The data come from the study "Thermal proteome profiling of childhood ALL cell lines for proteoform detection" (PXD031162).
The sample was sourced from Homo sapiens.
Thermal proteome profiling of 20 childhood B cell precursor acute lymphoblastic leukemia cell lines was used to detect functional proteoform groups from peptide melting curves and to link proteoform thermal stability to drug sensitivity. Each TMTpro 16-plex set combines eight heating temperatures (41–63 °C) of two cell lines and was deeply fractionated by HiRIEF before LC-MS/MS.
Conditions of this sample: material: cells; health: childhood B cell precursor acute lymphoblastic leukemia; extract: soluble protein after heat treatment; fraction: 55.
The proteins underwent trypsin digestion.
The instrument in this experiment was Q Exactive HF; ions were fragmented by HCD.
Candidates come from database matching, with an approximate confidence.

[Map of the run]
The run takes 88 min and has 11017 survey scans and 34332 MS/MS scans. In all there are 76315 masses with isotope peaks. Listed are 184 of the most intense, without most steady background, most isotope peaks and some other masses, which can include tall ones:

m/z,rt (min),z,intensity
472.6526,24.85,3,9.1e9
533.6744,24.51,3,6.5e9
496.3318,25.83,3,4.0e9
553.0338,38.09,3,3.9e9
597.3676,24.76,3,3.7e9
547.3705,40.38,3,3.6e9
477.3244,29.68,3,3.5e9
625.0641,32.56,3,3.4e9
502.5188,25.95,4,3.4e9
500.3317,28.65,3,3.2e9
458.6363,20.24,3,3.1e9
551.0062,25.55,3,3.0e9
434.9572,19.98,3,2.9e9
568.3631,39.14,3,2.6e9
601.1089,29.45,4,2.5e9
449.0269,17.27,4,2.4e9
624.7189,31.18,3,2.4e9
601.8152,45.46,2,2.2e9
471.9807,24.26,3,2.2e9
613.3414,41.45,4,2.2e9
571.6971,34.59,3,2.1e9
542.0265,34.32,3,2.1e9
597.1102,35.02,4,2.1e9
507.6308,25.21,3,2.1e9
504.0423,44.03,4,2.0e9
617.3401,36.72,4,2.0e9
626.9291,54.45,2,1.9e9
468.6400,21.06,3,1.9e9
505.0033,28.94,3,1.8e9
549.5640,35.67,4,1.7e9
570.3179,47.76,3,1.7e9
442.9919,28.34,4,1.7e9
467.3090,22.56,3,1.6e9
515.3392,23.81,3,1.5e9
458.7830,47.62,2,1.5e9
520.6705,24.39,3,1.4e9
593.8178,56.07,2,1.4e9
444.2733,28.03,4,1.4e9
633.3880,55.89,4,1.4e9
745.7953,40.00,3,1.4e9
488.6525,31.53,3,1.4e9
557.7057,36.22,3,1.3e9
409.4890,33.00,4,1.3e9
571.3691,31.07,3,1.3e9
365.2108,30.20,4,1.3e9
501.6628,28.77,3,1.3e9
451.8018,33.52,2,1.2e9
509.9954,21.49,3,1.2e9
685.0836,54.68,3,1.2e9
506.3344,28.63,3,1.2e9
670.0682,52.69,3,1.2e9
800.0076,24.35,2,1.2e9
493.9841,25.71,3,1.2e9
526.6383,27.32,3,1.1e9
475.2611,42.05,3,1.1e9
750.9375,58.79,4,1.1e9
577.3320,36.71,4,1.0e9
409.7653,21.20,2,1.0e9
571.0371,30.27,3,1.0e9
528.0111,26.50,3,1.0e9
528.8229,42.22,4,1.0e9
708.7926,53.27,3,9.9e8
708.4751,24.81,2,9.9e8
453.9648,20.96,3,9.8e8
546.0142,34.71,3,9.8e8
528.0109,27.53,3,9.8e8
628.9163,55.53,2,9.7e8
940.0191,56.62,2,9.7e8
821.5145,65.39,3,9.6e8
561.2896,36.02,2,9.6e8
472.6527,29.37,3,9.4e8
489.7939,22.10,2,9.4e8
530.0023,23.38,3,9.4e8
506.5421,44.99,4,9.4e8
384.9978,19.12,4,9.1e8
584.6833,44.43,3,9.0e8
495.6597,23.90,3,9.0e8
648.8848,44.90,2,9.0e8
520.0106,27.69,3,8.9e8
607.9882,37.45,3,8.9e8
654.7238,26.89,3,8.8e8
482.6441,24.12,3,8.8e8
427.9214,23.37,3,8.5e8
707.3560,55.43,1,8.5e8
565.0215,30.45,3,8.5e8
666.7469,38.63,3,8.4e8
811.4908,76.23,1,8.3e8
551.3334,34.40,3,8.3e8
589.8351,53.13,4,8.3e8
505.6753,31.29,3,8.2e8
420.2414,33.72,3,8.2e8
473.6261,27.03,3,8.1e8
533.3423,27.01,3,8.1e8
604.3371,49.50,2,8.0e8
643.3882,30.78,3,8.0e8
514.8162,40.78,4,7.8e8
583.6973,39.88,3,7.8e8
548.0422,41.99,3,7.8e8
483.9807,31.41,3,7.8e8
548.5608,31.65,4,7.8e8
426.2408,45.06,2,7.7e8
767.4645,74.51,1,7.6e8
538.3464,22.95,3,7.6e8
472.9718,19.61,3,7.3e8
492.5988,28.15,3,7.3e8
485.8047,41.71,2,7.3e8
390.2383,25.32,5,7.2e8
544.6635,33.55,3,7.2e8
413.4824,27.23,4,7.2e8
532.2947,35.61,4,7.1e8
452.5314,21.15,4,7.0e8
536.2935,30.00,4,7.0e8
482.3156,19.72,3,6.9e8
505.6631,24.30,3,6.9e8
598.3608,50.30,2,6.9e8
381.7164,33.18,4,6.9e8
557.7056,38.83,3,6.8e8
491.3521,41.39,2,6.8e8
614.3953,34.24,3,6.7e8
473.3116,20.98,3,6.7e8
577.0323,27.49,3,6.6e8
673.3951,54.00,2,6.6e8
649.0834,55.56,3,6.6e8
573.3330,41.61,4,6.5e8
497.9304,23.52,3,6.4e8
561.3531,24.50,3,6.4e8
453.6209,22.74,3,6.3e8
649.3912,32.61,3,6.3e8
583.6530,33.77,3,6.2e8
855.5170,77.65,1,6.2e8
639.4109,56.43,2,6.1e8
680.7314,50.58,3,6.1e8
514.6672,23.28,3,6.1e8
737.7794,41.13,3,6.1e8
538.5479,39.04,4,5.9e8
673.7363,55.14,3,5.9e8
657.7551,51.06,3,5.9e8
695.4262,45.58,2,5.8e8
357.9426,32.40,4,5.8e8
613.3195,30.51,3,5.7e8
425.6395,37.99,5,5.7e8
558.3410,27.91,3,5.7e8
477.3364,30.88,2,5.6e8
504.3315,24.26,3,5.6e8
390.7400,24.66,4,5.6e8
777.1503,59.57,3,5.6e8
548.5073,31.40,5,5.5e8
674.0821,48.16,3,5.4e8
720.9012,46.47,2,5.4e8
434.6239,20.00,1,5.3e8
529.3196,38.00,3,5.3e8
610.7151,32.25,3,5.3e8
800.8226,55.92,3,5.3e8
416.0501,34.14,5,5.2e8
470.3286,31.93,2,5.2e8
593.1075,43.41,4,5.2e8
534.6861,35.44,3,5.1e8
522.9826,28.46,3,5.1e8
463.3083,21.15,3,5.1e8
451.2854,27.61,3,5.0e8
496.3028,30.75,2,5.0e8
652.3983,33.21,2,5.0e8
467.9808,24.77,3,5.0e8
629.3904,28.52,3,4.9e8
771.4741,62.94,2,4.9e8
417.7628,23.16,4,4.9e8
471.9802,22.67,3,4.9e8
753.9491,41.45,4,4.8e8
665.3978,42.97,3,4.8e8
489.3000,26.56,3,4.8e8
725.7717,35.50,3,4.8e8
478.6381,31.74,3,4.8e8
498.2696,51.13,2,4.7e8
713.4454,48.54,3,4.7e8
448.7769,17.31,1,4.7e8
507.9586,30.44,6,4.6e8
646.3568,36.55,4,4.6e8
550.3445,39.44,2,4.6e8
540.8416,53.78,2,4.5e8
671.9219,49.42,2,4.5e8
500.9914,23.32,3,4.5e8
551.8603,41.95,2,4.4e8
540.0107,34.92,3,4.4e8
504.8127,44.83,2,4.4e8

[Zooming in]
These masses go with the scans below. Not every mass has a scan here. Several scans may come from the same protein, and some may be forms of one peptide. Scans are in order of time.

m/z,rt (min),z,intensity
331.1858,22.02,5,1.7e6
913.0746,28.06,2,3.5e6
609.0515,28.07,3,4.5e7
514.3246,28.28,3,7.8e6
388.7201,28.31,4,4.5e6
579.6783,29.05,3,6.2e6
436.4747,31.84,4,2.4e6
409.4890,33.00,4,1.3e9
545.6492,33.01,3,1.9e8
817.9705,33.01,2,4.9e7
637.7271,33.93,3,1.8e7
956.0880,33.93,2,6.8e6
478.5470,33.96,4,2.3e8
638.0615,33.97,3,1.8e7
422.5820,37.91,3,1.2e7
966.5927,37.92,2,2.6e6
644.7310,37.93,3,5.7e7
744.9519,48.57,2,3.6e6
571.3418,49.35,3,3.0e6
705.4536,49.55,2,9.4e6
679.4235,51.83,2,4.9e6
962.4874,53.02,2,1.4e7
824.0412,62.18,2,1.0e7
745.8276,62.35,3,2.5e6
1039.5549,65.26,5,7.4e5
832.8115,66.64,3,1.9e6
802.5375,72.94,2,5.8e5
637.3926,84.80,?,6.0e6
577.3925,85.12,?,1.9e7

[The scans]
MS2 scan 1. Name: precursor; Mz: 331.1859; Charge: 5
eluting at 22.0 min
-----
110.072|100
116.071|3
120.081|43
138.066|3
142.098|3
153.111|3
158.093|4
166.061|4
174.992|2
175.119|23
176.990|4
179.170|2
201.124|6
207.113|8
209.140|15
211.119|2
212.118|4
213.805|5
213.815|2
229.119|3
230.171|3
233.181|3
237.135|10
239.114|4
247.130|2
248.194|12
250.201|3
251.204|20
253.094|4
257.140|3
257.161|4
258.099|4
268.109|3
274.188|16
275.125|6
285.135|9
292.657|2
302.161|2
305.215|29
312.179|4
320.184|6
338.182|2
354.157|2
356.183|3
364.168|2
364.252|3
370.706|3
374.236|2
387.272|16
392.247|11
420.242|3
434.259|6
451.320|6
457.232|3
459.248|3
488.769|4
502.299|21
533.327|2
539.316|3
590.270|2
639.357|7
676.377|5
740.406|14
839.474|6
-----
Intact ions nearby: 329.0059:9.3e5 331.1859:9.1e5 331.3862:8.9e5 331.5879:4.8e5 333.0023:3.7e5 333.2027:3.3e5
What each peak is: 175.12 is y1+ +R; 274.19 is y2+ +V; 387.27 is y3+ +L; 502.30 is y4+ +D; 639.36 is y5+ +H; 320.18 is y5++; 740.41 is y6+ +T; 370.71 is y6++; 839.47 is y7+ +V; 420.24 is y7++; 488.77 is y8++ +H; 392.25 is b1+ +(tmtpro)-S; 539.32 is b2+ +F; 676.38 is b3+ +H; 158.09 is y1-NH3+; 257.16 is y2-NH3+; 364.25 is a1+; 201.12 is internal-VT; 209.14 is internal-HV-CO; 211.12 is internal-TH-CO; 229.12 is internal-DL; 237.14 is internal-HV; 239.11 is internal-TH; 247.13 is internal-HH-CO; 253.09 is internal-HD; 257.14 is internal-FH-CO; 275.13 is internal-HH; 285.14 is internal-FH; 338.18 is internal-HVT; 110.07 is H immonium; 120.08 is F immonium; 305.22 is tag ion
Peptide candidates:
1) (tmtpro)-SFHHVTHDLVR | confident

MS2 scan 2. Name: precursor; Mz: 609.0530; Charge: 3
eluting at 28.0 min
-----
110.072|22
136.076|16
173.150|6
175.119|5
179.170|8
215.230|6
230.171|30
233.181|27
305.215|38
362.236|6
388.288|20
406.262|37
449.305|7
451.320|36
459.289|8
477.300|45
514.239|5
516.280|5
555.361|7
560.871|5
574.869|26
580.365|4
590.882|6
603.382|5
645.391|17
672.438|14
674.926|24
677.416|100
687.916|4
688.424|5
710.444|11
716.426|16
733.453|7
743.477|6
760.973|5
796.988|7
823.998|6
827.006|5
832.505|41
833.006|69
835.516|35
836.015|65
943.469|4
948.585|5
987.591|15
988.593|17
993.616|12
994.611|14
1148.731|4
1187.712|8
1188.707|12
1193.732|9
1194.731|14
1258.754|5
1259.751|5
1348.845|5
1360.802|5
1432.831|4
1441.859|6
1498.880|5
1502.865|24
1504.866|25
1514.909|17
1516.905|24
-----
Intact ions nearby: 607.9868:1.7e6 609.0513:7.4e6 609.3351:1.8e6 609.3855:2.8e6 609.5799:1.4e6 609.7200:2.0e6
What each peak is: 451.32 is y1+ +K(tmtpro); 580.37 is y2+ +E; 677.42 is y3+ +P; 555.36 is y4++ +K(tmtpro); 590.88 is y5++ +A; 1348.85 is y7+ +PA; 674.93 is y7++; 710.44 is y8++ +A; 406.26 is b1+ +(tmtpro)-T; 477.30 is b2+ +A; 645.39 is b4+ +PA; 716.43 is b5+ +A; 1148.73 is b6+ +K(tmtpro); 574.87 is b6++; 687.92 is b8++ +PE; 459.29 is b2-H2O+; 449.31 is a2+; 672.44 is internal-PAAK(tmtpro); 305.22 is tag ion
Peptide candidates:
1) (tmtpro)-TAPAAK(tmtpro)PEK(tmtpro) | confident

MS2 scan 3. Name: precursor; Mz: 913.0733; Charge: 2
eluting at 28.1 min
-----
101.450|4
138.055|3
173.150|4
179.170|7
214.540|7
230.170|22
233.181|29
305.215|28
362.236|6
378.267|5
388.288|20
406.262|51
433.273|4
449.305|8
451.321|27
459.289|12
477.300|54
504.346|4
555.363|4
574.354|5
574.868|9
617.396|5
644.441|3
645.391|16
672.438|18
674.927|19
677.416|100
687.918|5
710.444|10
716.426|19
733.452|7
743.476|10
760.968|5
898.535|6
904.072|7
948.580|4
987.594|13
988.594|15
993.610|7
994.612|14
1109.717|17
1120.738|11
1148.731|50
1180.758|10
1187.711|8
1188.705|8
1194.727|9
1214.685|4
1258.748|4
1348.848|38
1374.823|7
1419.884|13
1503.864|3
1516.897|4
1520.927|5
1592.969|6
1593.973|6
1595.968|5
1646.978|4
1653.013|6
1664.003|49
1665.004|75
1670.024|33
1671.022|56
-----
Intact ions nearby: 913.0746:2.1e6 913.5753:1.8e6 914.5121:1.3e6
Same neutral mass as scan 2, at another charge and at about the same time. Shared peaks include scan 2's b6++, b8++, y1+, y3+, y4++, y7+, y7++ and y8++.
What each peak is: 451.32 is y1+ +K(tmtpro); 677.42 is y3+ +PE; 1109.72 is y4+ +K(tmtpro); 555.36 is y4++; 1180.76 is y5+ +A; 1348.85 is y7+ +PA; 674.93 is y7++; 1419.88 is y8+ +A; 710.44 is y8++; 406.26 is b1+ +(tmtpro)-T; 477.30 is b2+ +A; 574.35 is b3+ +P; 645.39 is b4+ +A; 716.43 is b5+ +A; 1148.73 is b6+ +K(tmtpro); 574.87 is b6++; 1374.82 is b8+ +PE; 687.92 is b8++; 617.40 is y6-H2O++; 459.29 is b2-H2O+; 378.27 is a1+; 449.31 is a2+; 1120.74 is a6+; 904.07 is precursor-H2O++; 504.35 is internal-AK(tmtpro); 672.44 is internal-PAAK(tmtpro); 898.54 is internal-PAAK(tmtpro)PE; 305.22 is tag ion
Peptide candidates:
1) (tmtpro)-TAPAAK(tmtpro)PEK(tmtpro) | confident

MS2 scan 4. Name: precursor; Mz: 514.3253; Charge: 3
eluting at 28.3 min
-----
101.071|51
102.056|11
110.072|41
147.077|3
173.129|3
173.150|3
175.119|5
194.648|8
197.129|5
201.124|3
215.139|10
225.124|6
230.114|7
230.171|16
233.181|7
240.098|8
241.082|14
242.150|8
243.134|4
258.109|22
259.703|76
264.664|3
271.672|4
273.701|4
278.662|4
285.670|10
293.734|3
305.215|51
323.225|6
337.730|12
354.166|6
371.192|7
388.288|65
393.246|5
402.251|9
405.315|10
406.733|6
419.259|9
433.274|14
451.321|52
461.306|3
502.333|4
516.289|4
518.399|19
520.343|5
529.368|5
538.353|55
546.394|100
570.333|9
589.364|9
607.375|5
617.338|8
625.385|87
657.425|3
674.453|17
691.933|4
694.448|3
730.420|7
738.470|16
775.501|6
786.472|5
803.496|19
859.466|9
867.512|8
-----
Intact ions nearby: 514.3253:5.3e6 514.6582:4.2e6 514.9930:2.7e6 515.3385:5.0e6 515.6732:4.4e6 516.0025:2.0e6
What each peak is: 451.32 is y1+ +K(tmtpro); 538.35 is y2+ +S; 625.39 is y3+ +S; 738.47 is y4+ +L; 867.51 is y5+ +E; 546.39 is b2+ +(tmtpro)-KL; 273.70 is b2++; 674.45 is b3+ +Q; 337.73 is b3++; 803.50 is b4+ +E; 402.25 is b4++; 520.34 is y2-H2O+; 607.38 is y3-H2O+; 529.37 is b2-NH3+; 657.43 is b3-NH3+; 786.47 is b4-NH3+; 393.25 is b4-H2O++; 405.32 is a1+; 518.40 is a2+; 775.50 is a4+; 173.13 is internal-LS-CO; 201.12 is internal-LS; 215.14 is internal-EL-CO; 225.12 is internal-EL-H2O; 230.11 is internal-QE-CO; 240.10 is internal-QE-H2O; 242.15 is internal-LQ; 243.13 is internal-EL; 258.11 is internal-QE; 371.19 is internal-LQE; 101.07 is Q immonium; 102.06 is E immonium; 305.22 is tag ion
Peptide candidates:
1) (tmtpro)-KLQELSSK(tmtpro) | tentative
2) K(tmtpro)LQELSSK(tmtpro) | doubtful
Too few site-determining ions to place the modification firmly.

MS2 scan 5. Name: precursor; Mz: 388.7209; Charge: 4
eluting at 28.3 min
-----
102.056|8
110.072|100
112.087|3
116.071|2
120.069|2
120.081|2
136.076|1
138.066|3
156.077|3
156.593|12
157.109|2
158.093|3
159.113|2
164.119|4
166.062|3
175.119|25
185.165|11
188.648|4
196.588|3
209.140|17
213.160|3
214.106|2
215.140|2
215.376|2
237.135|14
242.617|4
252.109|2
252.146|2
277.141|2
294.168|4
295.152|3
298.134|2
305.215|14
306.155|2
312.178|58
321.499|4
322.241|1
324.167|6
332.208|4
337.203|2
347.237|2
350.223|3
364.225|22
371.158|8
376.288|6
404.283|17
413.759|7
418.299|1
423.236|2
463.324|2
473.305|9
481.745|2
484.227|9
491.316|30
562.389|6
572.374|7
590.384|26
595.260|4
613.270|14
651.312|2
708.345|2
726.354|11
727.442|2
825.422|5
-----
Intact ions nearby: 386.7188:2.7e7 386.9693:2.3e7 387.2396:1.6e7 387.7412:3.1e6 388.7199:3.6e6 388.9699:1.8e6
What each peak is: 175.12 is y1+ +R; 312.18 is y2+ +H; 156.59 is y2++; 214.11 is y3++ +D; 484.23 is y4+ +G; 242.62 is y4++; 613.27 is y5+ +E; 726.35 is y6+ +I; 825.42 is y7+ +V; 481.75 is y8++ +H; 321.50 is y8+++; 404.28 is b1+ +(tmtpro)-V; 491.32 is b2+ +S; 590.38 is b3+ +V; 727.44 is b4+ +H; 364.23 is b4++; 413.76 is b5++ +V; 157.11 is y1-H2O+; 158.09 is y1-NH3+; 294.17 is y2-H2O+; 295.15 is y2-NH3+; 595.26 is y5-H2O+; 298.13 is y5-H2O++; 708.35 is y6-H2O+; 473.31 is b2-H2O+; 572.37 is b3-H2O+; 376.29 is a1+; 463.32 is a2+; 562.39 is a3+; 185.17 is internal-VI-CO; 209.14 is internal-VH-CO; 213.16 is internal-VI; 237.14 is internal-VH; 306.16 is internal-SVH-H2O; 324.17 is internal-SVH; 423.24 is internal-SVHV; 102.06 is E immonium; 110.07 is H immonium; 112.09 is R-NH3 immonium; 305.22 is tag ion
Peptide candidates:
1) (tmtpro)-VSVHVIEGDHR | confident

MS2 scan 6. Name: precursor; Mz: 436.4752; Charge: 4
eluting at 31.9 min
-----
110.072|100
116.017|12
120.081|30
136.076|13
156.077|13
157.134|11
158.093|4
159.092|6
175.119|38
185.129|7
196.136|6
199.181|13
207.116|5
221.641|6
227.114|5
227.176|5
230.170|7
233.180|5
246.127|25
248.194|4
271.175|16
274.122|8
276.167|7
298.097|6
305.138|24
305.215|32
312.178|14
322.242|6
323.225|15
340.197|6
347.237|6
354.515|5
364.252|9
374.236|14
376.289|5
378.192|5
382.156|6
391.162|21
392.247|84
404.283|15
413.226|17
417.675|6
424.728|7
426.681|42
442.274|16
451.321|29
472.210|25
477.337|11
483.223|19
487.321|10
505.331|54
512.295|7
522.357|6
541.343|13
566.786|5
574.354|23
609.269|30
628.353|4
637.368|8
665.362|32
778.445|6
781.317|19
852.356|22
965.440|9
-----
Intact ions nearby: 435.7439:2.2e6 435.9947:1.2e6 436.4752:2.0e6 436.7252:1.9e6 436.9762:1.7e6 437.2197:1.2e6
What each peak is: 175.12 is y1+ +R; 312.18 is y2+ +H; 472.21 is y3+ +C(cam); 609.27 is y4+ +H; 305.14 is y4++; 781.32 is y6+ +GD; 391.16 is y6++; 852.36 is y7+ +A; 426.68 is y7++; 965.44 is y8+ +L; 483.22 is y8++; 392.25 is b1+ +(tmtpro)-S; 505.33 is b2+ +I; 665.36 is b3+ +C(cam); 778.45 is b4+ +I; 158.09 is y1-NH3+; 382.16 is y6-H2O++; 417.68 is y7-H2O++; 487.32 is b2-H2O+; 364.25 is a1+; 477.34 is a2+; 637.37 is a3+; 157.13 is internal-LA-CO; 185.13 is internal-LA; 199.18 is internal-IL-CO; 227.18 is internal-IL; 246.13 is internal-IC(cam)-CO; 274.12 is internal-IC(cam); 298.10 is internal-HC(cam); 110.07 is H immonium; 305.22 is tag ion
Peptide candidates:
1) (tmtpro)-SIC(cam)ILAGDHC(cam)HR | confident

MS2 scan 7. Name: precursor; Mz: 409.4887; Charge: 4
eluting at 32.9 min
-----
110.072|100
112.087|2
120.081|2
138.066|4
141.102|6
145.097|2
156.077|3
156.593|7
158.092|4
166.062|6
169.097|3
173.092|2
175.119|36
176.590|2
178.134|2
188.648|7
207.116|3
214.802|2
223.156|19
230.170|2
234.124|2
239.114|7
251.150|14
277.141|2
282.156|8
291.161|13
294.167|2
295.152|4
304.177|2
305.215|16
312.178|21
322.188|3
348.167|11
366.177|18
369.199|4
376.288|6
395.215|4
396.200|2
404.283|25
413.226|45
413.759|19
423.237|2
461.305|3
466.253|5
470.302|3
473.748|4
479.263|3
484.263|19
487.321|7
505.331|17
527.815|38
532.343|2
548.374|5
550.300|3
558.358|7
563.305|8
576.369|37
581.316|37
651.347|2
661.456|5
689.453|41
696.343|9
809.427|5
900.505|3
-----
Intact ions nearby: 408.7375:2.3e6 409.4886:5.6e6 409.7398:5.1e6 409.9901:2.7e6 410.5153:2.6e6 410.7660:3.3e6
What each peak is: 175.12 is y1+ +R; 312.18 is y2+ +H; 156.59 is y2++; 413.23 is y3+ +T; 207.12 is y3++; 484.26 is y4+ +A; 581.32 is y5+ +P; 291.16 is y5++; 696.34 is y6+ +D; 809.43 is y7+ +I; 473.75 is y8++ +H; 404.28 is b1+ +(tmtpro)-V; 505.33 is b2+ +T; 576.37 is b3+ +A; 689.45 is b4+ +I; 413.76 is b5++ +H; 470.30 is b6++ +I; 527.82 is b7++ +D; 158.09 is y1-NH3+; 294.17 is y2-H2O+; 295.15 is y2-NH3+; 395.22 is y3-H2O+; 396.20 is y3-NH3+; 466.25 is y4-H2O+; 234.12 is y4-NH3++; 563.31 is y5-H2O+; 282.16 is y5-H2O++; 487.32 is b2-H2O+; 558.36 is b3-H2O+; 376.29 is a1+; 548.37 is a3+; 661.46 is a4+; 141.10 is internal-PA-CO; 145.10 is internal-TA-CO; 169.10 is internal-PA; 173.09 is internal-TA; 223.16 is internal-IH-CO; 239.11 is internal-TH; 251.15 is internal-IH; 322.19 is internal-AIH; 366.18 is internal-HID; 423.24 is internal-TAIH; 479.26 is internal-IHID; 110.07 is H immonium; 112.09 is R-NH3 immonium; 305.22 is tag ion
Peptide candidates:
1) (tmtpro)-VTAIHIDPATHR | confident

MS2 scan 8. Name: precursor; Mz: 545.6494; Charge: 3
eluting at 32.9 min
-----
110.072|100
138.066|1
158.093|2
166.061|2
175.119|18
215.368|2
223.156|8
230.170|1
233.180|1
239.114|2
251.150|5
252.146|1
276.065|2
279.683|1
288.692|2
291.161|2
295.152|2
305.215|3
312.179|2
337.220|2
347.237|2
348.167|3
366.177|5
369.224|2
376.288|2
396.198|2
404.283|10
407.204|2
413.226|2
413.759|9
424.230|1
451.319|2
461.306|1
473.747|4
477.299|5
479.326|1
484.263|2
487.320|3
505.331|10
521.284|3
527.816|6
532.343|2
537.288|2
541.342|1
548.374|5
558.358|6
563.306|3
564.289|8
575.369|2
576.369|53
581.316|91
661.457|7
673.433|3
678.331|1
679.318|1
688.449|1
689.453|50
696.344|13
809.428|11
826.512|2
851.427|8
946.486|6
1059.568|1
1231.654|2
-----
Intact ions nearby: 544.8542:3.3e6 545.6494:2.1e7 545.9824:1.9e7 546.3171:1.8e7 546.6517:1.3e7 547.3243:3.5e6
Same neutral mass as scan 7, at another charge and at about the same time. The peaks in common include scan 7's y2+, y3+, y4+, y5+, y5++, y6+, y7+ and y8++.
What each peak is: 175.12 is y1+ +R; 312.18 is y2+ +H; 413.23 is y3+ +T; 484.26 is y4+ +A; 581.32 is y5+ +P; 291.16 is y5++; 696.34 is y6+ +D; 809.43 is y7+ +I; 946.49 is y8+ +H; 473.75 is y8++; 1059.57 is y9+ +I; 1231.65 is y11+ +TA; 404.28 is b1+ +(tmtpro)-V; 505.33 is b2+ +T; 576.37 is b3+ +A; 689.45 is b4+ +I; 826.51 is b5+ +H; 413.76 is b5++; 527.82 is b7++ +ID; 158.09 is y1-NH3+; 295.15 is y2-NH3+; 396.20 is y3-NH3+; 563.31 is y5-H2O+; 564.29 is y5-NH3+; 678.33 is y6-H2O+; 679.32 is y6-NH3+; 521.28 is y9-H2O++; 487.32 is b2-H2O+; 558.36 is b3-H2O+; 376.29 is a1+; 548.37 is a3+; 661.46 is a4+; 223.16 is internal-IH-CO; 239.11 is internal-TH; 251.15 is internal-IH; 366.18 is internal-HID; 407.20 is internal-PATH; 110.07 is H immonium; 305.22 is tag ion
Peptide candidates:
1) (tmtpro)-VTAIHIDPATHR | confident

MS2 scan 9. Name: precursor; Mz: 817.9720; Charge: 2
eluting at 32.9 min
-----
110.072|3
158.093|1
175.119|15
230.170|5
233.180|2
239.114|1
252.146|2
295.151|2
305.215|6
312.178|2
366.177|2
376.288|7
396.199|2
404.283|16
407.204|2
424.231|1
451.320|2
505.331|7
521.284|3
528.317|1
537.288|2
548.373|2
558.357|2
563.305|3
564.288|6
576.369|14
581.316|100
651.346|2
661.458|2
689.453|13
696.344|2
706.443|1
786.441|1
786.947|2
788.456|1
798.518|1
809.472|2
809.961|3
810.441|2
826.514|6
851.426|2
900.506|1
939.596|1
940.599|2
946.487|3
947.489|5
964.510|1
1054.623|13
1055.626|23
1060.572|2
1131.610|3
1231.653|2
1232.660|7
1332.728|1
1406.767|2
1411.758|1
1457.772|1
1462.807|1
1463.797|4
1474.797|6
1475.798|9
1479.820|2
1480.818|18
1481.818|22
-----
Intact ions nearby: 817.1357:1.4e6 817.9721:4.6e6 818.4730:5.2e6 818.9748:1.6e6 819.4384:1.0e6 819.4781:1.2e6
Same neutral mass as scan 8, at another charge and at about the same time. The peaks in common include that scan's b4+, b5+, y1+, y2+, y5+, y6+, y8+ and y11+.
What each peak is: 175.12 is y1+ +R; 312.18 is y2+ +H; 581.32 is y5+ +PAT; 696.34 is y6+ +D; 946.49 is y8+ +HI; 1231.65 is y11+ +TAI; 404.28 is b1+ +(tmtpro)-V; 505.33 is b2+ +T; 576.37 is b3+ +A; 689.45 is b4+ +I; 826.51 is b5+ +H; 939.60 is b6+ +I; 1054.62 is b7+ +D; 158.09 is y1-NH3+; 295.15 is y2-NH3+; 396.20 is y3-NH3+; 563.31 is y5-H2O+; 564.29 is y5-NH3+; 521.28 is y9-H2O++; 558.36 is b3-H2O+; 376.29 is a1+; 548.37 is a3+; 661.46 is a4+; 798.52 is a5+; 239.11 is internal-TH; 366.18 is internal-HID; 407.20 is internal-PATH; 110.07 is H immonium; 305.22 is tag ion
Peptide candidates:
1) (tmtpro)-VTAIHIDPATHR | confident

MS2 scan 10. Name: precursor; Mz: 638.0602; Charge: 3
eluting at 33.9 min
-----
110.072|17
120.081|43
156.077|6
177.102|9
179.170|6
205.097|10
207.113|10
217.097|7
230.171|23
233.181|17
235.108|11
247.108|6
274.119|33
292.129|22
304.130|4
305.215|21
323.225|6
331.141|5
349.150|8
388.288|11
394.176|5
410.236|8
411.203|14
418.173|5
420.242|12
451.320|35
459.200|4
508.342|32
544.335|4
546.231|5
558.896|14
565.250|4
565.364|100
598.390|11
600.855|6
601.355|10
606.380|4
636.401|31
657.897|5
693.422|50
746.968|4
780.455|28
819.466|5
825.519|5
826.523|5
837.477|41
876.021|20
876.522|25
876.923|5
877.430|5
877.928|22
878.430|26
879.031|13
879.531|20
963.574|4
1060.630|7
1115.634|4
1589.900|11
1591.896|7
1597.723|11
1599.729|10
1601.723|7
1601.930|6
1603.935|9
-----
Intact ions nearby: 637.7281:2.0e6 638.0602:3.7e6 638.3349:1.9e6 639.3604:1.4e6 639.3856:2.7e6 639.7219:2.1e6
What each peak is: 451.32 is y1+ +K(tmtpro); 598.39 is y2+ +F; 825.52 is y4+ +NI; 420.24 is b1+ +(tmtpro)-D; 600.86 is b5++; 110.07 is H immonium; 120.08 is F immonium; 305.22 is tag ion; 601.36 is b5++ isotope; 826.52 is y4+ isotope
Peptide candidates:
1) (tmtpro)-DK(tmtpro)PHNIFK(tmtpro) as its M+1 isotope | leaning

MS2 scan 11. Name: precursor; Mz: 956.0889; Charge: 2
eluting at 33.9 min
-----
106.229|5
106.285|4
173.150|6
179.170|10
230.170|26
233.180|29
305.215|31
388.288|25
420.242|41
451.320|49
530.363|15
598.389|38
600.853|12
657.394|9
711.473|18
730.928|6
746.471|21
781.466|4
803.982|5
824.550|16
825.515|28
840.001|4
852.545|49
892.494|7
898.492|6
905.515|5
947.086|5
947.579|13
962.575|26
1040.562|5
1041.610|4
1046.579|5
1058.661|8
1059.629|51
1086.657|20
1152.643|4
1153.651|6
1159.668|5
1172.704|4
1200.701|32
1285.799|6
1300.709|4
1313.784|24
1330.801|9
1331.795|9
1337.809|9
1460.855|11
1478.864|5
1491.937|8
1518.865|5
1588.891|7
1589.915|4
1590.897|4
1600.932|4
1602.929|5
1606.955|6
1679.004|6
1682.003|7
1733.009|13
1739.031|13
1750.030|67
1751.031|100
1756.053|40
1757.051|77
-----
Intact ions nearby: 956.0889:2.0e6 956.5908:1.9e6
What each peak is: 451.32 is y1+ +K(tmtpro); 598.39 is y2+ +F; 711.47 is y3+ +I; 825.52 is y4+ +N; 962.58 is y5+ +H; 1059.63 is y6+ +P; 1491.94 is y7+ +K(tmtpro); 746.47 is y7++; 420.24 is b1+ +(tmtpro)-D; 852.55 is b2+ +K(tmtpro); 1086.66 is b4+ +PH; 1200.70 is b5+ +N; 600.85 is b5++; 1313.78 is b6+ +I; 657.39 is b6++; 1460.86 is b7+ +F; 730.93 is b7++; 824.55 is a2+; 1058.66 is a4+; 1172.70 is a5+; 947.09 is precursor-H2O++; 947.58 is precursor-NH3++; 530.36 is internal-K(tmtpro)P; 781.47 is internal-K(tmtpro)PHN; 305.22 is tag ion
Peptide candidates:
1) (tmtpro)-DK(tmtpro)PHNIFK(tmtpro) | confident

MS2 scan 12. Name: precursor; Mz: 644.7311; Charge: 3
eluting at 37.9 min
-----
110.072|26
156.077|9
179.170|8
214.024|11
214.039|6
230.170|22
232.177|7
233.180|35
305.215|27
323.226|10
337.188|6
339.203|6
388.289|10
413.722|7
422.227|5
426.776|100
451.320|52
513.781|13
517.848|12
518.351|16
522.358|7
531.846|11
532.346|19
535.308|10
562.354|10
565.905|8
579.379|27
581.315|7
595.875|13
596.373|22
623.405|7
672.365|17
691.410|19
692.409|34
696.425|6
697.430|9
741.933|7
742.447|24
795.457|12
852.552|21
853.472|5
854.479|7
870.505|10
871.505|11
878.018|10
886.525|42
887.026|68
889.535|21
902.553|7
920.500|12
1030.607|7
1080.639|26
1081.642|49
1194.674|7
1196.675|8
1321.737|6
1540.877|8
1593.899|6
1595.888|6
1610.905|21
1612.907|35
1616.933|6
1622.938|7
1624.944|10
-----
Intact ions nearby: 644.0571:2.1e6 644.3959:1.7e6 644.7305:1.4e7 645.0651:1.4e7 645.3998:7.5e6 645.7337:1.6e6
What each peak is: 451.32 is y1+ +K(tmtpro); 579.38 is y2+ +Q; 742.45 is y3+ +Y; 870.51 is y4+ +Q; 1080.64 is y6+ +PL; 852.55 is b2+ +(tmtpro)-K(tmtpro)D; 426.78 is b2++; 531.85 is b4++ +PL; 595.88 is b5++ +Q; 562.35 is y2-NH3+; 853.47 is y4-NH3+; 339.20 is internal-PLQ; 305.22 is tag ion; 871.51 is y4+ isotope
Peptide candidates:
1) (tmtpro)-K(tmtpro)DPLQYQK(tmtpro) | confident

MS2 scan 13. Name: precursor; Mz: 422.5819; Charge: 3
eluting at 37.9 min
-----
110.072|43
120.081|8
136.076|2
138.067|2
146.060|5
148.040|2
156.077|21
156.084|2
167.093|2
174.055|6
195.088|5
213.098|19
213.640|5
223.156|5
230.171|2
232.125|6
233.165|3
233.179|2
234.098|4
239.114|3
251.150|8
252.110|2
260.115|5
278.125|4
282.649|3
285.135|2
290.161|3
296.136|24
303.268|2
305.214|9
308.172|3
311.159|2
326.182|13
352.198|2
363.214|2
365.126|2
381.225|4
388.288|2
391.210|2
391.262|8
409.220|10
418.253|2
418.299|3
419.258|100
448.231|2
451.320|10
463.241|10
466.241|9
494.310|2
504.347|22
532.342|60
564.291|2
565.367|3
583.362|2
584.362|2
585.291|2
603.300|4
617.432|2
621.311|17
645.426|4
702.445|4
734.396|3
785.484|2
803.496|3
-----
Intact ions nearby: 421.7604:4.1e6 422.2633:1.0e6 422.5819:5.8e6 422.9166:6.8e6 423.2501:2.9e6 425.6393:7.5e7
What each peak is: 156.08 is y1+ +H; 213.10 is y2+ +G; 326.18 is y3+ +L; 463.24 is y4+ +H; 232.13 is y4++; 564.29 is y5+ +T; 282.65 is y5++; 621.31 is y6+ +G; 311.16 is y6++; 734.40 is y7+ +L; 419.26 is b1+ +(tmtpro)-N; 532.34 is b2+ +L; 645.43 is b3+ +L; 702.45 is b4+ +G; 803.50 is b5+ +T; 138.07 is y1-H2O+; 195.09 is y2-H2O+; 308.17 is y3-H2O+; 603.30 is y6-H2O+; 785.48 is b5-H2O+; 391.26 is a1+; 504.35 is a2+; 617.43 is a3+; 223.16 is internal-HL-CO; 239.11 is internal-TH; 251.15 is internal-HL; 278.13 is internal-GTH-H2O; 296.14 is internal-GTH; 352.20 is internal-THL; 409.22 is internal-LGTH; 110.07 is H immonium; 305.21 is tag ion
Peptide candidates:
1) (tmtpro)-NLLGTHLGH | confident

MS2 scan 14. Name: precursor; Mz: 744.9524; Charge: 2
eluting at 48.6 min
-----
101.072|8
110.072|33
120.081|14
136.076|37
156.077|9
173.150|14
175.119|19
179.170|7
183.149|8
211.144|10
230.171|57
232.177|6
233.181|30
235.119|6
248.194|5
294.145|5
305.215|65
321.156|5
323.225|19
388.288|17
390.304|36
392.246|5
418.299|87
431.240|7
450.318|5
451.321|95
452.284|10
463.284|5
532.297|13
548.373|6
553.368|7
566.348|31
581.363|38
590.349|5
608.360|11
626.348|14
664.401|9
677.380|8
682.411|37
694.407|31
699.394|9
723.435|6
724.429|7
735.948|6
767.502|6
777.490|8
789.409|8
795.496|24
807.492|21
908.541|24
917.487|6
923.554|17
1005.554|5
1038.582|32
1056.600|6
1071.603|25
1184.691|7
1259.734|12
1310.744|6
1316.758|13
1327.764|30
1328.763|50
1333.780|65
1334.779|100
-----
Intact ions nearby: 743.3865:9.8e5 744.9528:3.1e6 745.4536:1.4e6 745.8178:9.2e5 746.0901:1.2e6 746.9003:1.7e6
What each peak is: 451.32 is y1+ +K(tmtpro); 566.35 is y2+ +D; 694.41 is y3+ +Q; 807.49 is y4+ +L; 908.54 is y5+ +T; 1071.60 is y6+ +Y; 418.30 is b1+ +(tmtpro)-L; 581.36 is b2+ +Y; 682.41 is b3+ +T; 795.50 is b4+ +L; 923.55 is b5+ +Q; 1038.58 is b6+ +D; 677.38 is y3-NH3+; 664.40 is b3-H2O+; 777.49 is b4-H2O+; 390.30 is a1+; 553.37 is a2+; 767.50 is a4+; 735.95 is precursor-H2O++; 101.07 is Q immonium; 136.08 is Y immonium; 305.22 is tag ion
Peptide candidates:
1) (tmtpro)-LYTLQDK(tmtpro) | confident

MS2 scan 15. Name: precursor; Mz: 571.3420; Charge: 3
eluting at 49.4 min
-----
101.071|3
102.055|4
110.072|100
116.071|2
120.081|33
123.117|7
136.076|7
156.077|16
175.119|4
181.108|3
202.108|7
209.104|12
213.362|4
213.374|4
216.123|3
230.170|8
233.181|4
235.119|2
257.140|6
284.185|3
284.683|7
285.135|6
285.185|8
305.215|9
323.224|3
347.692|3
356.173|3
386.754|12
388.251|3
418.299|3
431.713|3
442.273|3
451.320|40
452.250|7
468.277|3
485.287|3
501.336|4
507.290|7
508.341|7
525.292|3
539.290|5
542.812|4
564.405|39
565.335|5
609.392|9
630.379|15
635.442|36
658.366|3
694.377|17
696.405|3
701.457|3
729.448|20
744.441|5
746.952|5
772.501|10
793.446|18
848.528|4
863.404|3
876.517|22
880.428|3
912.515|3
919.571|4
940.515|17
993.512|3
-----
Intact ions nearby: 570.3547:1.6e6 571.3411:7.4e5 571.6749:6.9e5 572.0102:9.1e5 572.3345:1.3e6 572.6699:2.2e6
What each peak is: 451.32 is y1+ +K(tmtpro); 564.41 is y2+ +I; 635.44 is y3+ +A; 772.50 is y4+ +H; 386.75 is y4++; 919.57 is y5+ +F; 452.25 is b1+ +(tmtpro)-M(ox); 565.34 is b2+ +L; 694.38 is b3+ +E; 793.45 is b4+ +V; 940.52 is b5+ +F; 539.29 is b6++ +H; 501.34 is b2-CH4SO+; 630.38 is b3-CH4SO+; 729.45 is b4-CH4SO+; 876.52 is b5-CH4SO+; 912.52 is a5+; 181.11 is internal-HA-CO; 209.10 is internal-HA; 257.14 is internal-FH-CO; 285.14 is internal-FH; 356.17 is internal-FHA; 102.06 is E immonium; 110.07 is H immonium; 120.08 is F immonium; 305.22 is tag ion
Peptide candidates:
1) (tmtpro)-M(ox)LEVFHAIK(tmtpro) | confident

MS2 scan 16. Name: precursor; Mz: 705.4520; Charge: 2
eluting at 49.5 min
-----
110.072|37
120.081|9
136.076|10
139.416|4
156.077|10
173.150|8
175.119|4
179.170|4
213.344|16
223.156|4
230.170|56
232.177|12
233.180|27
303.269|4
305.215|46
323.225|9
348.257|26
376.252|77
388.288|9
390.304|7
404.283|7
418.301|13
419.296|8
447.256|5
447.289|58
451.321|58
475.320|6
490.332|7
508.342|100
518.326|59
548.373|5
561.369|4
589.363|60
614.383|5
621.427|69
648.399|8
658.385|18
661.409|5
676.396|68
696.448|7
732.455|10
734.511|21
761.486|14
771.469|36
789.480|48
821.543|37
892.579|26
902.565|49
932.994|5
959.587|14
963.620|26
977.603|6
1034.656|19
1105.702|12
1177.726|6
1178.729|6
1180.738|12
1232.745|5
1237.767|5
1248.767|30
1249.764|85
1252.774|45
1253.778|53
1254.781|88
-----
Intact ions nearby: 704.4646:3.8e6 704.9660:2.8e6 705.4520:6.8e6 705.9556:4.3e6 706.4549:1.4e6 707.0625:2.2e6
What each peak is: -
Peptide candidates: none found

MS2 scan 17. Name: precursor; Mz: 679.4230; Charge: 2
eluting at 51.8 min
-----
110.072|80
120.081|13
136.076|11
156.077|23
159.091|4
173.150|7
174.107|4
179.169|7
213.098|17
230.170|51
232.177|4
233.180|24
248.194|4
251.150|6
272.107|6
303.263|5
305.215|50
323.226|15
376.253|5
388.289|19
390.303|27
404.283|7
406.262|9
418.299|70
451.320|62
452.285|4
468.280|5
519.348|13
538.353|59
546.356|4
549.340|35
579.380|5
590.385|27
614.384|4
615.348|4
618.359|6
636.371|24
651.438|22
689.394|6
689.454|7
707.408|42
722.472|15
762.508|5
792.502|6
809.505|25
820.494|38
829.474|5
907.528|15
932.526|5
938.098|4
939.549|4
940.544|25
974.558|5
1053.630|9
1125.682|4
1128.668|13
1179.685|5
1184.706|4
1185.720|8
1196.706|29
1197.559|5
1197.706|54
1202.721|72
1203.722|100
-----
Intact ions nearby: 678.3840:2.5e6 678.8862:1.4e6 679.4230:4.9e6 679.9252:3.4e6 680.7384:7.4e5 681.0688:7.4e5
What each peak is: 451.32 is y1+ +K(tmtpro); 538.35 is y2+ +S; 651.44 is y3+ +I; 722.47 is y4+ +A; 809.51 is y5+ +S; 940.54 is y6+ +M; 418.30 is b1+ +(tmtpro)-L; 549.34 is b2+ +M; 636.37 is b3+ +S; 707.41 is b4+ +A; 820.49 is b5+ +I; 907.53 is b6+ +S; 618.36 is b3-H2O+; 689.39 is b4-H2O+; 390.30 is a1+; 792.50 is a5+; 305.22 is tag ion
Peptide candidates:
1) (tmtpro)-LMSAISK(tmtpro) | confident

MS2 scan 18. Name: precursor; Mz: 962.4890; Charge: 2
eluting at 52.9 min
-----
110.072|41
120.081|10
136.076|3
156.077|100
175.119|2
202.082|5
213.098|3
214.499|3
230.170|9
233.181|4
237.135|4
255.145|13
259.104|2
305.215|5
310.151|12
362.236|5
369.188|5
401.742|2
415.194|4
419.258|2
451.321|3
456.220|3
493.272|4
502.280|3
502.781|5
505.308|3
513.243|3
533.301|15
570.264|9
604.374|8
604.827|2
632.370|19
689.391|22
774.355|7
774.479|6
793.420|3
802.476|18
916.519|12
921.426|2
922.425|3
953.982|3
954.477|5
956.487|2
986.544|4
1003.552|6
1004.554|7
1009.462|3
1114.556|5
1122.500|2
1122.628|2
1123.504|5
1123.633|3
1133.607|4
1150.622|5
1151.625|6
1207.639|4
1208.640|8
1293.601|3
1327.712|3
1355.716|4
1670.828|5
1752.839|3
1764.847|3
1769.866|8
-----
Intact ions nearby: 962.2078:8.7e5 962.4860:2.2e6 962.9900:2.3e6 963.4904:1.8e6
What each peak is: 156.08 is y1+ +H; 255.15 is y2+ +V; 369.19 is y3+ +N; 456.22 is y4+ +S; 513.24 is y5+ +G; 570.26 is y6+ +G; 774.36 is y8+ +GF; 921.43 is y9+ +F; 1122.50 is y11+ +NS; 362.24 is b1+ +(tmtpro)-G; 419.26 is b2+ +G; 533.30 is b3+ +N; 632.37 is b4+ +V; 689.39 is b5+ +G; 802.48 is b6+ +I; 916.52 is b7+ +N; 1003.55 is b8+ +S; 1150.62 is b9+ +F; 1207.64 is b10+ +G; 237.14 is y2-H2O+; 505.31 is a3+; 604.37 is a4+; 774.48 is a6+; 1122.63 is a9+; 953.98 is precursor-NH3++; 202.08 is internal-NS; 259.10 is internal-GSN; 110.07 is H immonium; 120.08 is F immonium; 305.22 is tag ion; 954.48 is precursor-NH3++ isotope; 1004.55 is b8+ isotope; 1123.63 is a9+ isotope; 1151.63 is b9+ isotope
Peptide candidates:
1) (tmtpro)-GGNVGINSFGFGGSNVH | confident

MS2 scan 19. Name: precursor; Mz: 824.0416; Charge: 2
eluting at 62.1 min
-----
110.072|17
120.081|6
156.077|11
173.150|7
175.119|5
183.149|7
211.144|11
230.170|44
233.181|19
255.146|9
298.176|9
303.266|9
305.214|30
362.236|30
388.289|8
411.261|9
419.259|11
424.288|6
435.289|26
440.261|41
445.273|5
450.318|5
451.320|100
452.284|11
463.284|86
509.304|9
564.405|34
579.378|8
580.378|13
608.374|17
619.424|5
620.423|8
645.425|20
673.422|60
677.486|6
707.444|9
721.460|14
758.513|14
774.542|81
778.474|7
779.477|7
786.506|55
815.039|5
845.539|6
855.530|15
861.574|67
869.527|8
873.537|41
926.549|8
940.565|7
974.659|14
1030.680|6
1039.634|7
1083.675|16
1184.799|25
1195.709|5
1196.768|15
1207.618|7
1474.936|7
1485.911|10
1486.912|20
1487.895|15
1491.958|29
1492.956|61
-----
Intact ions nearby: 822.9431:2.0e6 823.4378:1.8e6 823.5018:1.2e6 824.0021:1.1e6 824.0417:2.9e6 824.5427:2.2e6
What each peak is: 451.32 is y1+ +K(tmtpro); 564.41 is y2+ +I; 677.49 is y3+ +L; 774.54 is y4+ +P; 861.57 is y5+ +S; 974.66 is y6+ +I; 1184.80 is y8+ +PL; 362.24 is b1+ +(tmtpro)-G; 463.28 is b2+ +T; 673.42 is b4+ +PL; 786.51 is b5+ +I; 873.54 is b6+ +S; 1083.68 is b8+ +PL; 1196.77 is b9+ +I; 445.27 is b2-H2O+; 855.53 is b6-H2O+; 435.29 is a2+; 645.43 is a4+; 758.51 is a5+; 845.54 is a6+; 815.04 is precursor-H2O++; 183.15 is internal-PL-CO; 211.14 is internal-PL; 298.18 is internal-ISP; 411.26 is internal-PLIS; 305.21 is tag ion
Peptide candidates:
1) (tmtpro)-GTPLISPLIK(tmtpro) | confident

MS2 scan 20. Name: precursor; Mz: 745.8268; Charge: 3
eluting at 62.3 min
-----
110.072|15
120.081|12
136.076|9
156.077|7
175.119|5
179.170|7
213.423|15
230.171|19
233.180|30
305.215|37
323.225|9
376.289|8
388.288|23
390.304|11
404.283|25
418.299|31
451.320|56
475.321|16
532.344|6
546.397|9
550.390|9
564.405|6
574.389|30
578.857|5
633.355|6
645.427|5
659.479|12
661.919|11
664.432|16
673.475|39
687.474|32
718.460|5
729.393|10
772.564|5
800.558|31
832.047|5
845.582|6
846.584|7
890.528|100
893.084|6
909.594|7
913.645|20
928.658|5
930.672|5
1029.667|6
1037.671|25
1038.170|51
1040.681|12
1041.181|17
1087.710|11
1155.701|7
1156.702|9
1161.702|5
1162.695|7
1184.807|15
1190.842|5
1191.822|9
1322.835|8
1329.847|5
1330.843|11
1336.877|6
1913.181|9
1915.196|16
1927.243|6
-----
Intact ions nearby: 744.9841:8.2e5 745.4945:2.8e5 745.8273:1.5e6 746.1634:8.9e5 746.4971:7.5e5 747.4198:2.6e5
What each peak is: 451.32 is y1+ +K(tmtpro); 550.39 is y2+ +V; 664.43 is y3+ +N; 890.53 is y5+ +PE; 1322.84 is y6+ +K(tmtpro); 661.92 is y6++; 718.46 is y7++ +L; 909.59 is y11++; 418.30 is b1+ +(tmtpro)-L; 475.32 is b2+ +G; 574.39 is b3+ +V; 687.47 is b4+ +L; 800.56 is b5+ +L; 913.65 is b6+ +L; 673.48 is b7++ +K(tmtpro); 893.08 is b11++; 390.30 is a1+; 546.40 is a3+; 659.48 is a4+; 772.56 is a5+; 305.22 is tag ion
Peptide candidates:
1) (tmtpro)-LGVLLLK(tmtpro)PENVK(tmtpro) | confident

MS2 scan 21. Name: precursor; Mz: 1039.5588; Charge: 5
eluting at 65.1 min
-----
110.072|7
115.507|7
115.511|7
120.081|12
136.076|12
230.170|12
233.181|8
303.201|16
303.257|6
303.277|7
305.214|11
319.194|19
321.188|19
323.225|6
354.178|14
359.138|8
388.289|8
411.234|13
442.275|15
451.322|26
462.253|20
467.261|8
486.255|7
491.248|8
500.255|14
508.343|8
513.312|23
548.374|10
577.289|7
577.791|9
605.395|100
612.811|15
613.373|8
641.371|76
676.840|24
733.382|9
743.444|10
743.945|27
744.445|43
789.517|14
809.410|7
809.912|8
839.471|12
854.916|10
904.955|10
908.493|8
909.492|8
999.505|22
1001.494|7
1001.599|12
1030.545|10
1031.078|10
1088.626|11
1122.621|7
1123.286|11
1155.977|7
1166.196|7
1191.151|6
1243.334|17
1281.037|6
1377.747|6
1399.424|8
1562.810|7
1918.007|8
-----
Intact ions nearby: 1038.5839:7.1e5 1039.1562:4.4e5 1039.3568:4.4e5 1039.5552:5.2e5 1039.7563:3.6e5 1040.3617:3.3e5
What each peak is: 451.32 is y1+ +K(tmtpro); 508.34 is y2+ +G; 605.40 is y3+ +P; 303.20 is y3++; 789.52 is y5+ +AI; 1001.60 is y7+ +PD; 1088.63 is y8+ +S; 1122.62 is y25+++; 442.28 is b1+ +(tmtpro)-H; 513.31 is b2+ +A; 641.37 is b3+ +Q; 321.19 is b3++; 839.47 is b5+ +PT; 999.51 is b6+ +C(cam); 500.26 is b6++; 577.29 is b8++ +PG; 612.81 is b9++ +A; 676.84 is b10++ +Q; 733.38 is b11++ +L; 411.23 is b5-H2O++; 491.25 is b6-H2O++; 854.92 is b13-H2O++; 613.37 is a3+; 354.18 is internal-PGAQ; 359.14 is internal-PTC(cam); 467.26 is internal-PGAQL; 110.07 is H immonium; 120.08 is F immonium; 136.08 is Y immonium; 305.21 is tag ion; 577.79 is b8++ isotope
Peptide candidates:
1) (tmtpro)-HAQPTC(cam)PGAQLC(cam)TVYYASLNFRDIM(ox)LATGK(tmtpro)LSPDAIPGK(tmtpro) as its M+3 isotope | fairly confident

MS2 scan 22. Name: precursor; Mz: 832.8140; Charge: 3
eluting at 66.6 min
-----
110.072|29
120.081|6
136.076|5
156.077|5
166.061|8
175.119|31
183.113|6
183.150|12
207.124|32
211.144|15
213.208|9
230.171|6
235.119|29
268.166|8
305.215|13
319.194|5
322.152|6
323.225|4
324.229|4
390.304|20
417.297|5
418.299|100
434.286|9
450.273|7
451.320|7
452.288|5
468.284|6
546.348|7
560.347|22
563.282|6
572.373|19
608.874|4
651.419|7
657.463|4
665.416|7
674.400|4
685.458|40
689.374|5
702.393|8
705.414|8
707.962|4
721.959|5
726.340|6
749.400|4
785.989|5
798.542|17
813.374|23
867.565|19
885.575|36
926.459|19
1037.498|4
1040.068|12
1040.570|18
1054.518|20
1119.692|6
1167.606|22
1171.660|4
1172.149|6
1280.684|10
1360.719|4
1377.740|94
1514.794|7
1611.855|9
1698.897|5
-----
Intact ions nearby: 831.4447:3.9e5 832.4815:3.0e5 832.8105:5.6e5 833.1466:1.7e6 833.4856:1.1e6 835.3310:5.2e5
What each peak is: 175.12 is y1+ +R; 563.28 is y5+; 726.34 is y6+ +Y; 813.37 is y7+ +S; 926.46 is y8+ +L; 1054.52 is y9+ +Q; 1167.61 is y10+ +L; 1280.68 is y11+ +L; 1377.74 is y12+ +P; 689.37 is y12++; 1514.79 is y13+ +H; 1611.86 is y14+ +P; 1698.90 is y15+ +S; 1040.07 is y19++; 418.30 is b1+ +(tmtpro)-I; 572.37 is b3+ +PG; 685.46 is b4+ +L; 798.54 is b5+ +L; 885.58 is b6+ +S; 1119.69 is b8+ +PH; 560.35 is b8++; 608.87 is b9++ +P; 665.42 is b10++ +L; 721.96 is b11++ +L; 785.99 is b12++ +Q; 1037.50 is y9-NH3+; 1360.72 is y12-NH3+; 867.57 is b6-H2O+; 390.30 is a1+; 657.46 is a4+; 183.15 is internal-PL-CO; 207.12 is internal-PH-CO; 211.14 is internal-PL; 235.12 is internal-PH; 268.17 is internal-PGL; 322.15 is internal-SPH; 324.23 is internal-PLL; 452.29 is internal-PLLQ; 468.28 is internal-PGLLS; 110.07 is H immonium; 136.08 is Y immonium; 305.22 is tag ion; 1040.57 is y19++ isotope
Peptide candidates:
1) (tmtpro)-IPGLLSPHPLLQLSYTATDR | confident

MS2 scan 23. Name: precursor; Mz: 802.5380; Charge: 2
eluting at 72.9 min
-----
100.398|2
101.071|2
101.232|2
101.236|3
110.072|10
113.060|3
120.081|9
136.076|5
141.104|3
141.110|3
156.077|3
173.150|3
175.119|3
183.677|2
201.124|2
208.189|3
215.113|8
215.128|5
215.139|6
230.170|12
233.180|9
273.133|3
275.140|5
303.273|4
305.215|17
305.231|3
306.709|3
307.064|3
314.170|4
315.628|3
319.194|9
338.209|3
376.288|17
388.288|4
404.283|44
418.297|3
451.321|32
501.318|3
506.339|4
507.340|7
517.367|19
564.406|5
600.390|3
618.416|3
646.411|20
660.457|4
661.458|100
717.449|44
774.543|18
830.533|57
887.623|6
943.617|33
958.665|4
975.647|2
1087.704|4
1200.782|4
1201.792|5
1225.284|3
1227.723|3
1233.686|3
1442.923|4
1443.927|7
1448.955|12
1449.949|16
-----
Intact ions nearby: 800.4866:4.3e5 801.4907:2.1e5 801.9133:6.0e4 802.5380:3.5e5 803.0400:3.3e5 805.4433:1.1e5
What each peak is: 451.32 is y1+ +K(tmtpro); 564.41 is y2+ +L; 661.46 is y3+ +P; 774.54 is y4+ +L; 887.62 is y5+ +L; 958.67 is y6+ +A; 1087.70 is y7+ +E; 1200.78 is y8+ +L; 404.28 is b1+ +(tmtpro)-V; 517.37 is b2+ +L; 646.41 is b3+ +E; 717.45 is b4+ +A; 830.53 is b5+ +L; 943.62 is b6+ +L; 376.29 is a1+; 618.42 is a3+; 314.17 is internal-LEA; 305.22 is tag ion; 1201.79 is y8+ isotope
Peptide candidates:
1) (tmtpro)-VLEALLPLK(tmtpro) | confident

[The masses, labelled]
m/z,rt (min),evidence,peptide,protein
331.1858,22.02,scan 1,(tmtpro)-SFHHVTHDLVR,TRRAP
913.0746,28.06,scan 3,(tmtpro)-TAPAAK(tmtpro)PEK(tmtpro),TSC2
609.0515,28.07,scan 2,(tmtpro)-TAPAAK(tmtpro)PEK(tmtpro),TSC2
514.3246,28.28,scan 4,(tmtpro)-KLQELSSK(tmtpro) (site uncertain),FASN
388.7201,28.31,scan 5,(tmtpro)-VSVHVIEGDHR,FASN
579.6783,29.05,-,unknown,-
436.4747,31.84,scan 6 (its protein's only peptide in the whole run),(tmtpro)-SIC(cam)ILAGDHC(cam)HR,BTAF1 (rests on one peptide)
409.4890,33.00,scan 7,(tmtpro)-VTAIHIDPATHR,FASN
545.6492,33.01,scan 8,(tmtpro)-VTAIHIDPATHR,FASN
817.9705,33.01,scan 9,(tmtpro)-VTAIHIDPATHR,FASN
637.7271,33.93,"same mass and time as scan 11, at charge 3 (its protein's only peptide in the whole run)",(tmtpro)-DK(tmtpro)PHNIFK(tmtpro),DNAJB1 (rests on one peptide)
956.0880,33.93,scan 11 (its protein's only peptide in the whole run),(tmtpro)-DK(tmtpro)PHNIFK(tmtpro),DNAJB1 (rests on one peptide)
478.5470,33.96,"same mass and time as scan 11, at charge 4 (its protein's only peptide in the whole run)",(tmtpro)-DK(tmtpro)PHNIFK(tmtpro),DNAJB1 (rests on one peptide)
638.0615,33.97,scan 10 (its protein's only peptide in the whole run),(tmtpro)-DK(tmtpro)PHNIFK(tmtpro) as its M+1 isotope (uncertain),"DNAJB1, if the peptide is right (rests on one peptide)"
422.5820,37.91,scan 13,(tmtpro)-NLLGTHLGH,TSC2
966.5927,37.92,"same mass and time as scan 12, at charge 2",(tmtpro)-K(tmtpro)DPLQYQK(tmtpro),RMI1
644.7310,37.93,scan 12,(tmtpro)-K(tmtpro)DPLQYQK(tmtpro),RMI1
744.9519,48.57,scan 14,(tmtpro)-LYTLQDK(tmtpro),FASN
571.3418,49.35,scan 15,(tmtpro)-M(ox)LEVFHAIK(tmtpro),COPB1
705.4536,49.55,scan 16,unknown,-
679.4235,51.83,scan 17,(tmtpro)-LMSAISK(tmtpro),FASN
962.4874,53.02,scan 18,(tmtpro)-GGNVGINSFGFGGSNVH,FASN
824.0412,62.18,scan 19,(tmtpro)-GTPLISPLIK(tmtpro),FASN
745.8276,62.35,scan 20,(tmtpro)-LGVLLLK(tmtpro)PENVK(tmtpro),RMI1
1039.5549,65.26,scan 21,(tmtpro)-HAQPTC(cam)PGAQLC(cam)TVYYASLNFRDIM(ox)LATGK(tmtpro)LSPDAIPGK(tmtpro) as its M+3 isotope,FASN
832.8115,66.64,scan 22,(tmtpro)-IPGLLSPHPLLQLSYTATDR,FASN
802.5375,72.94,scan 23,(tmtpro)-VLEALLPLK(tmtpro),FASN
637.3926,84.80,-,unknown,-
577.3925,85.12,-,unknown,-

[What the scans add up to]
- Scans 2, 3 and 13: 2 peptides of Tuberin (TSC2, P49815). These scans cover residues 262-270 and 1160-1168 of its 1807 residues.
- Scans 4, 5, 7, 8, 9, 14, 17, 18, 19, 21, 22 and 23: 10 peptides of Fatty acid synthase (FASN, P49327). These scans cover residues 385-401, 826-835, 1052-1063, 1066-1072, 1256-1275, 1553-1591, 1872-1878, 2186-2193, 2383-2391 and 2472-2482 of its 2511 residues.
- Scans 12 and 20: 2 peptides of RecQ-mediated genome instability protein 1 (RMI1, Q9H9A7). These scans cover residues 177-188 and 566-573 of its 625 residues.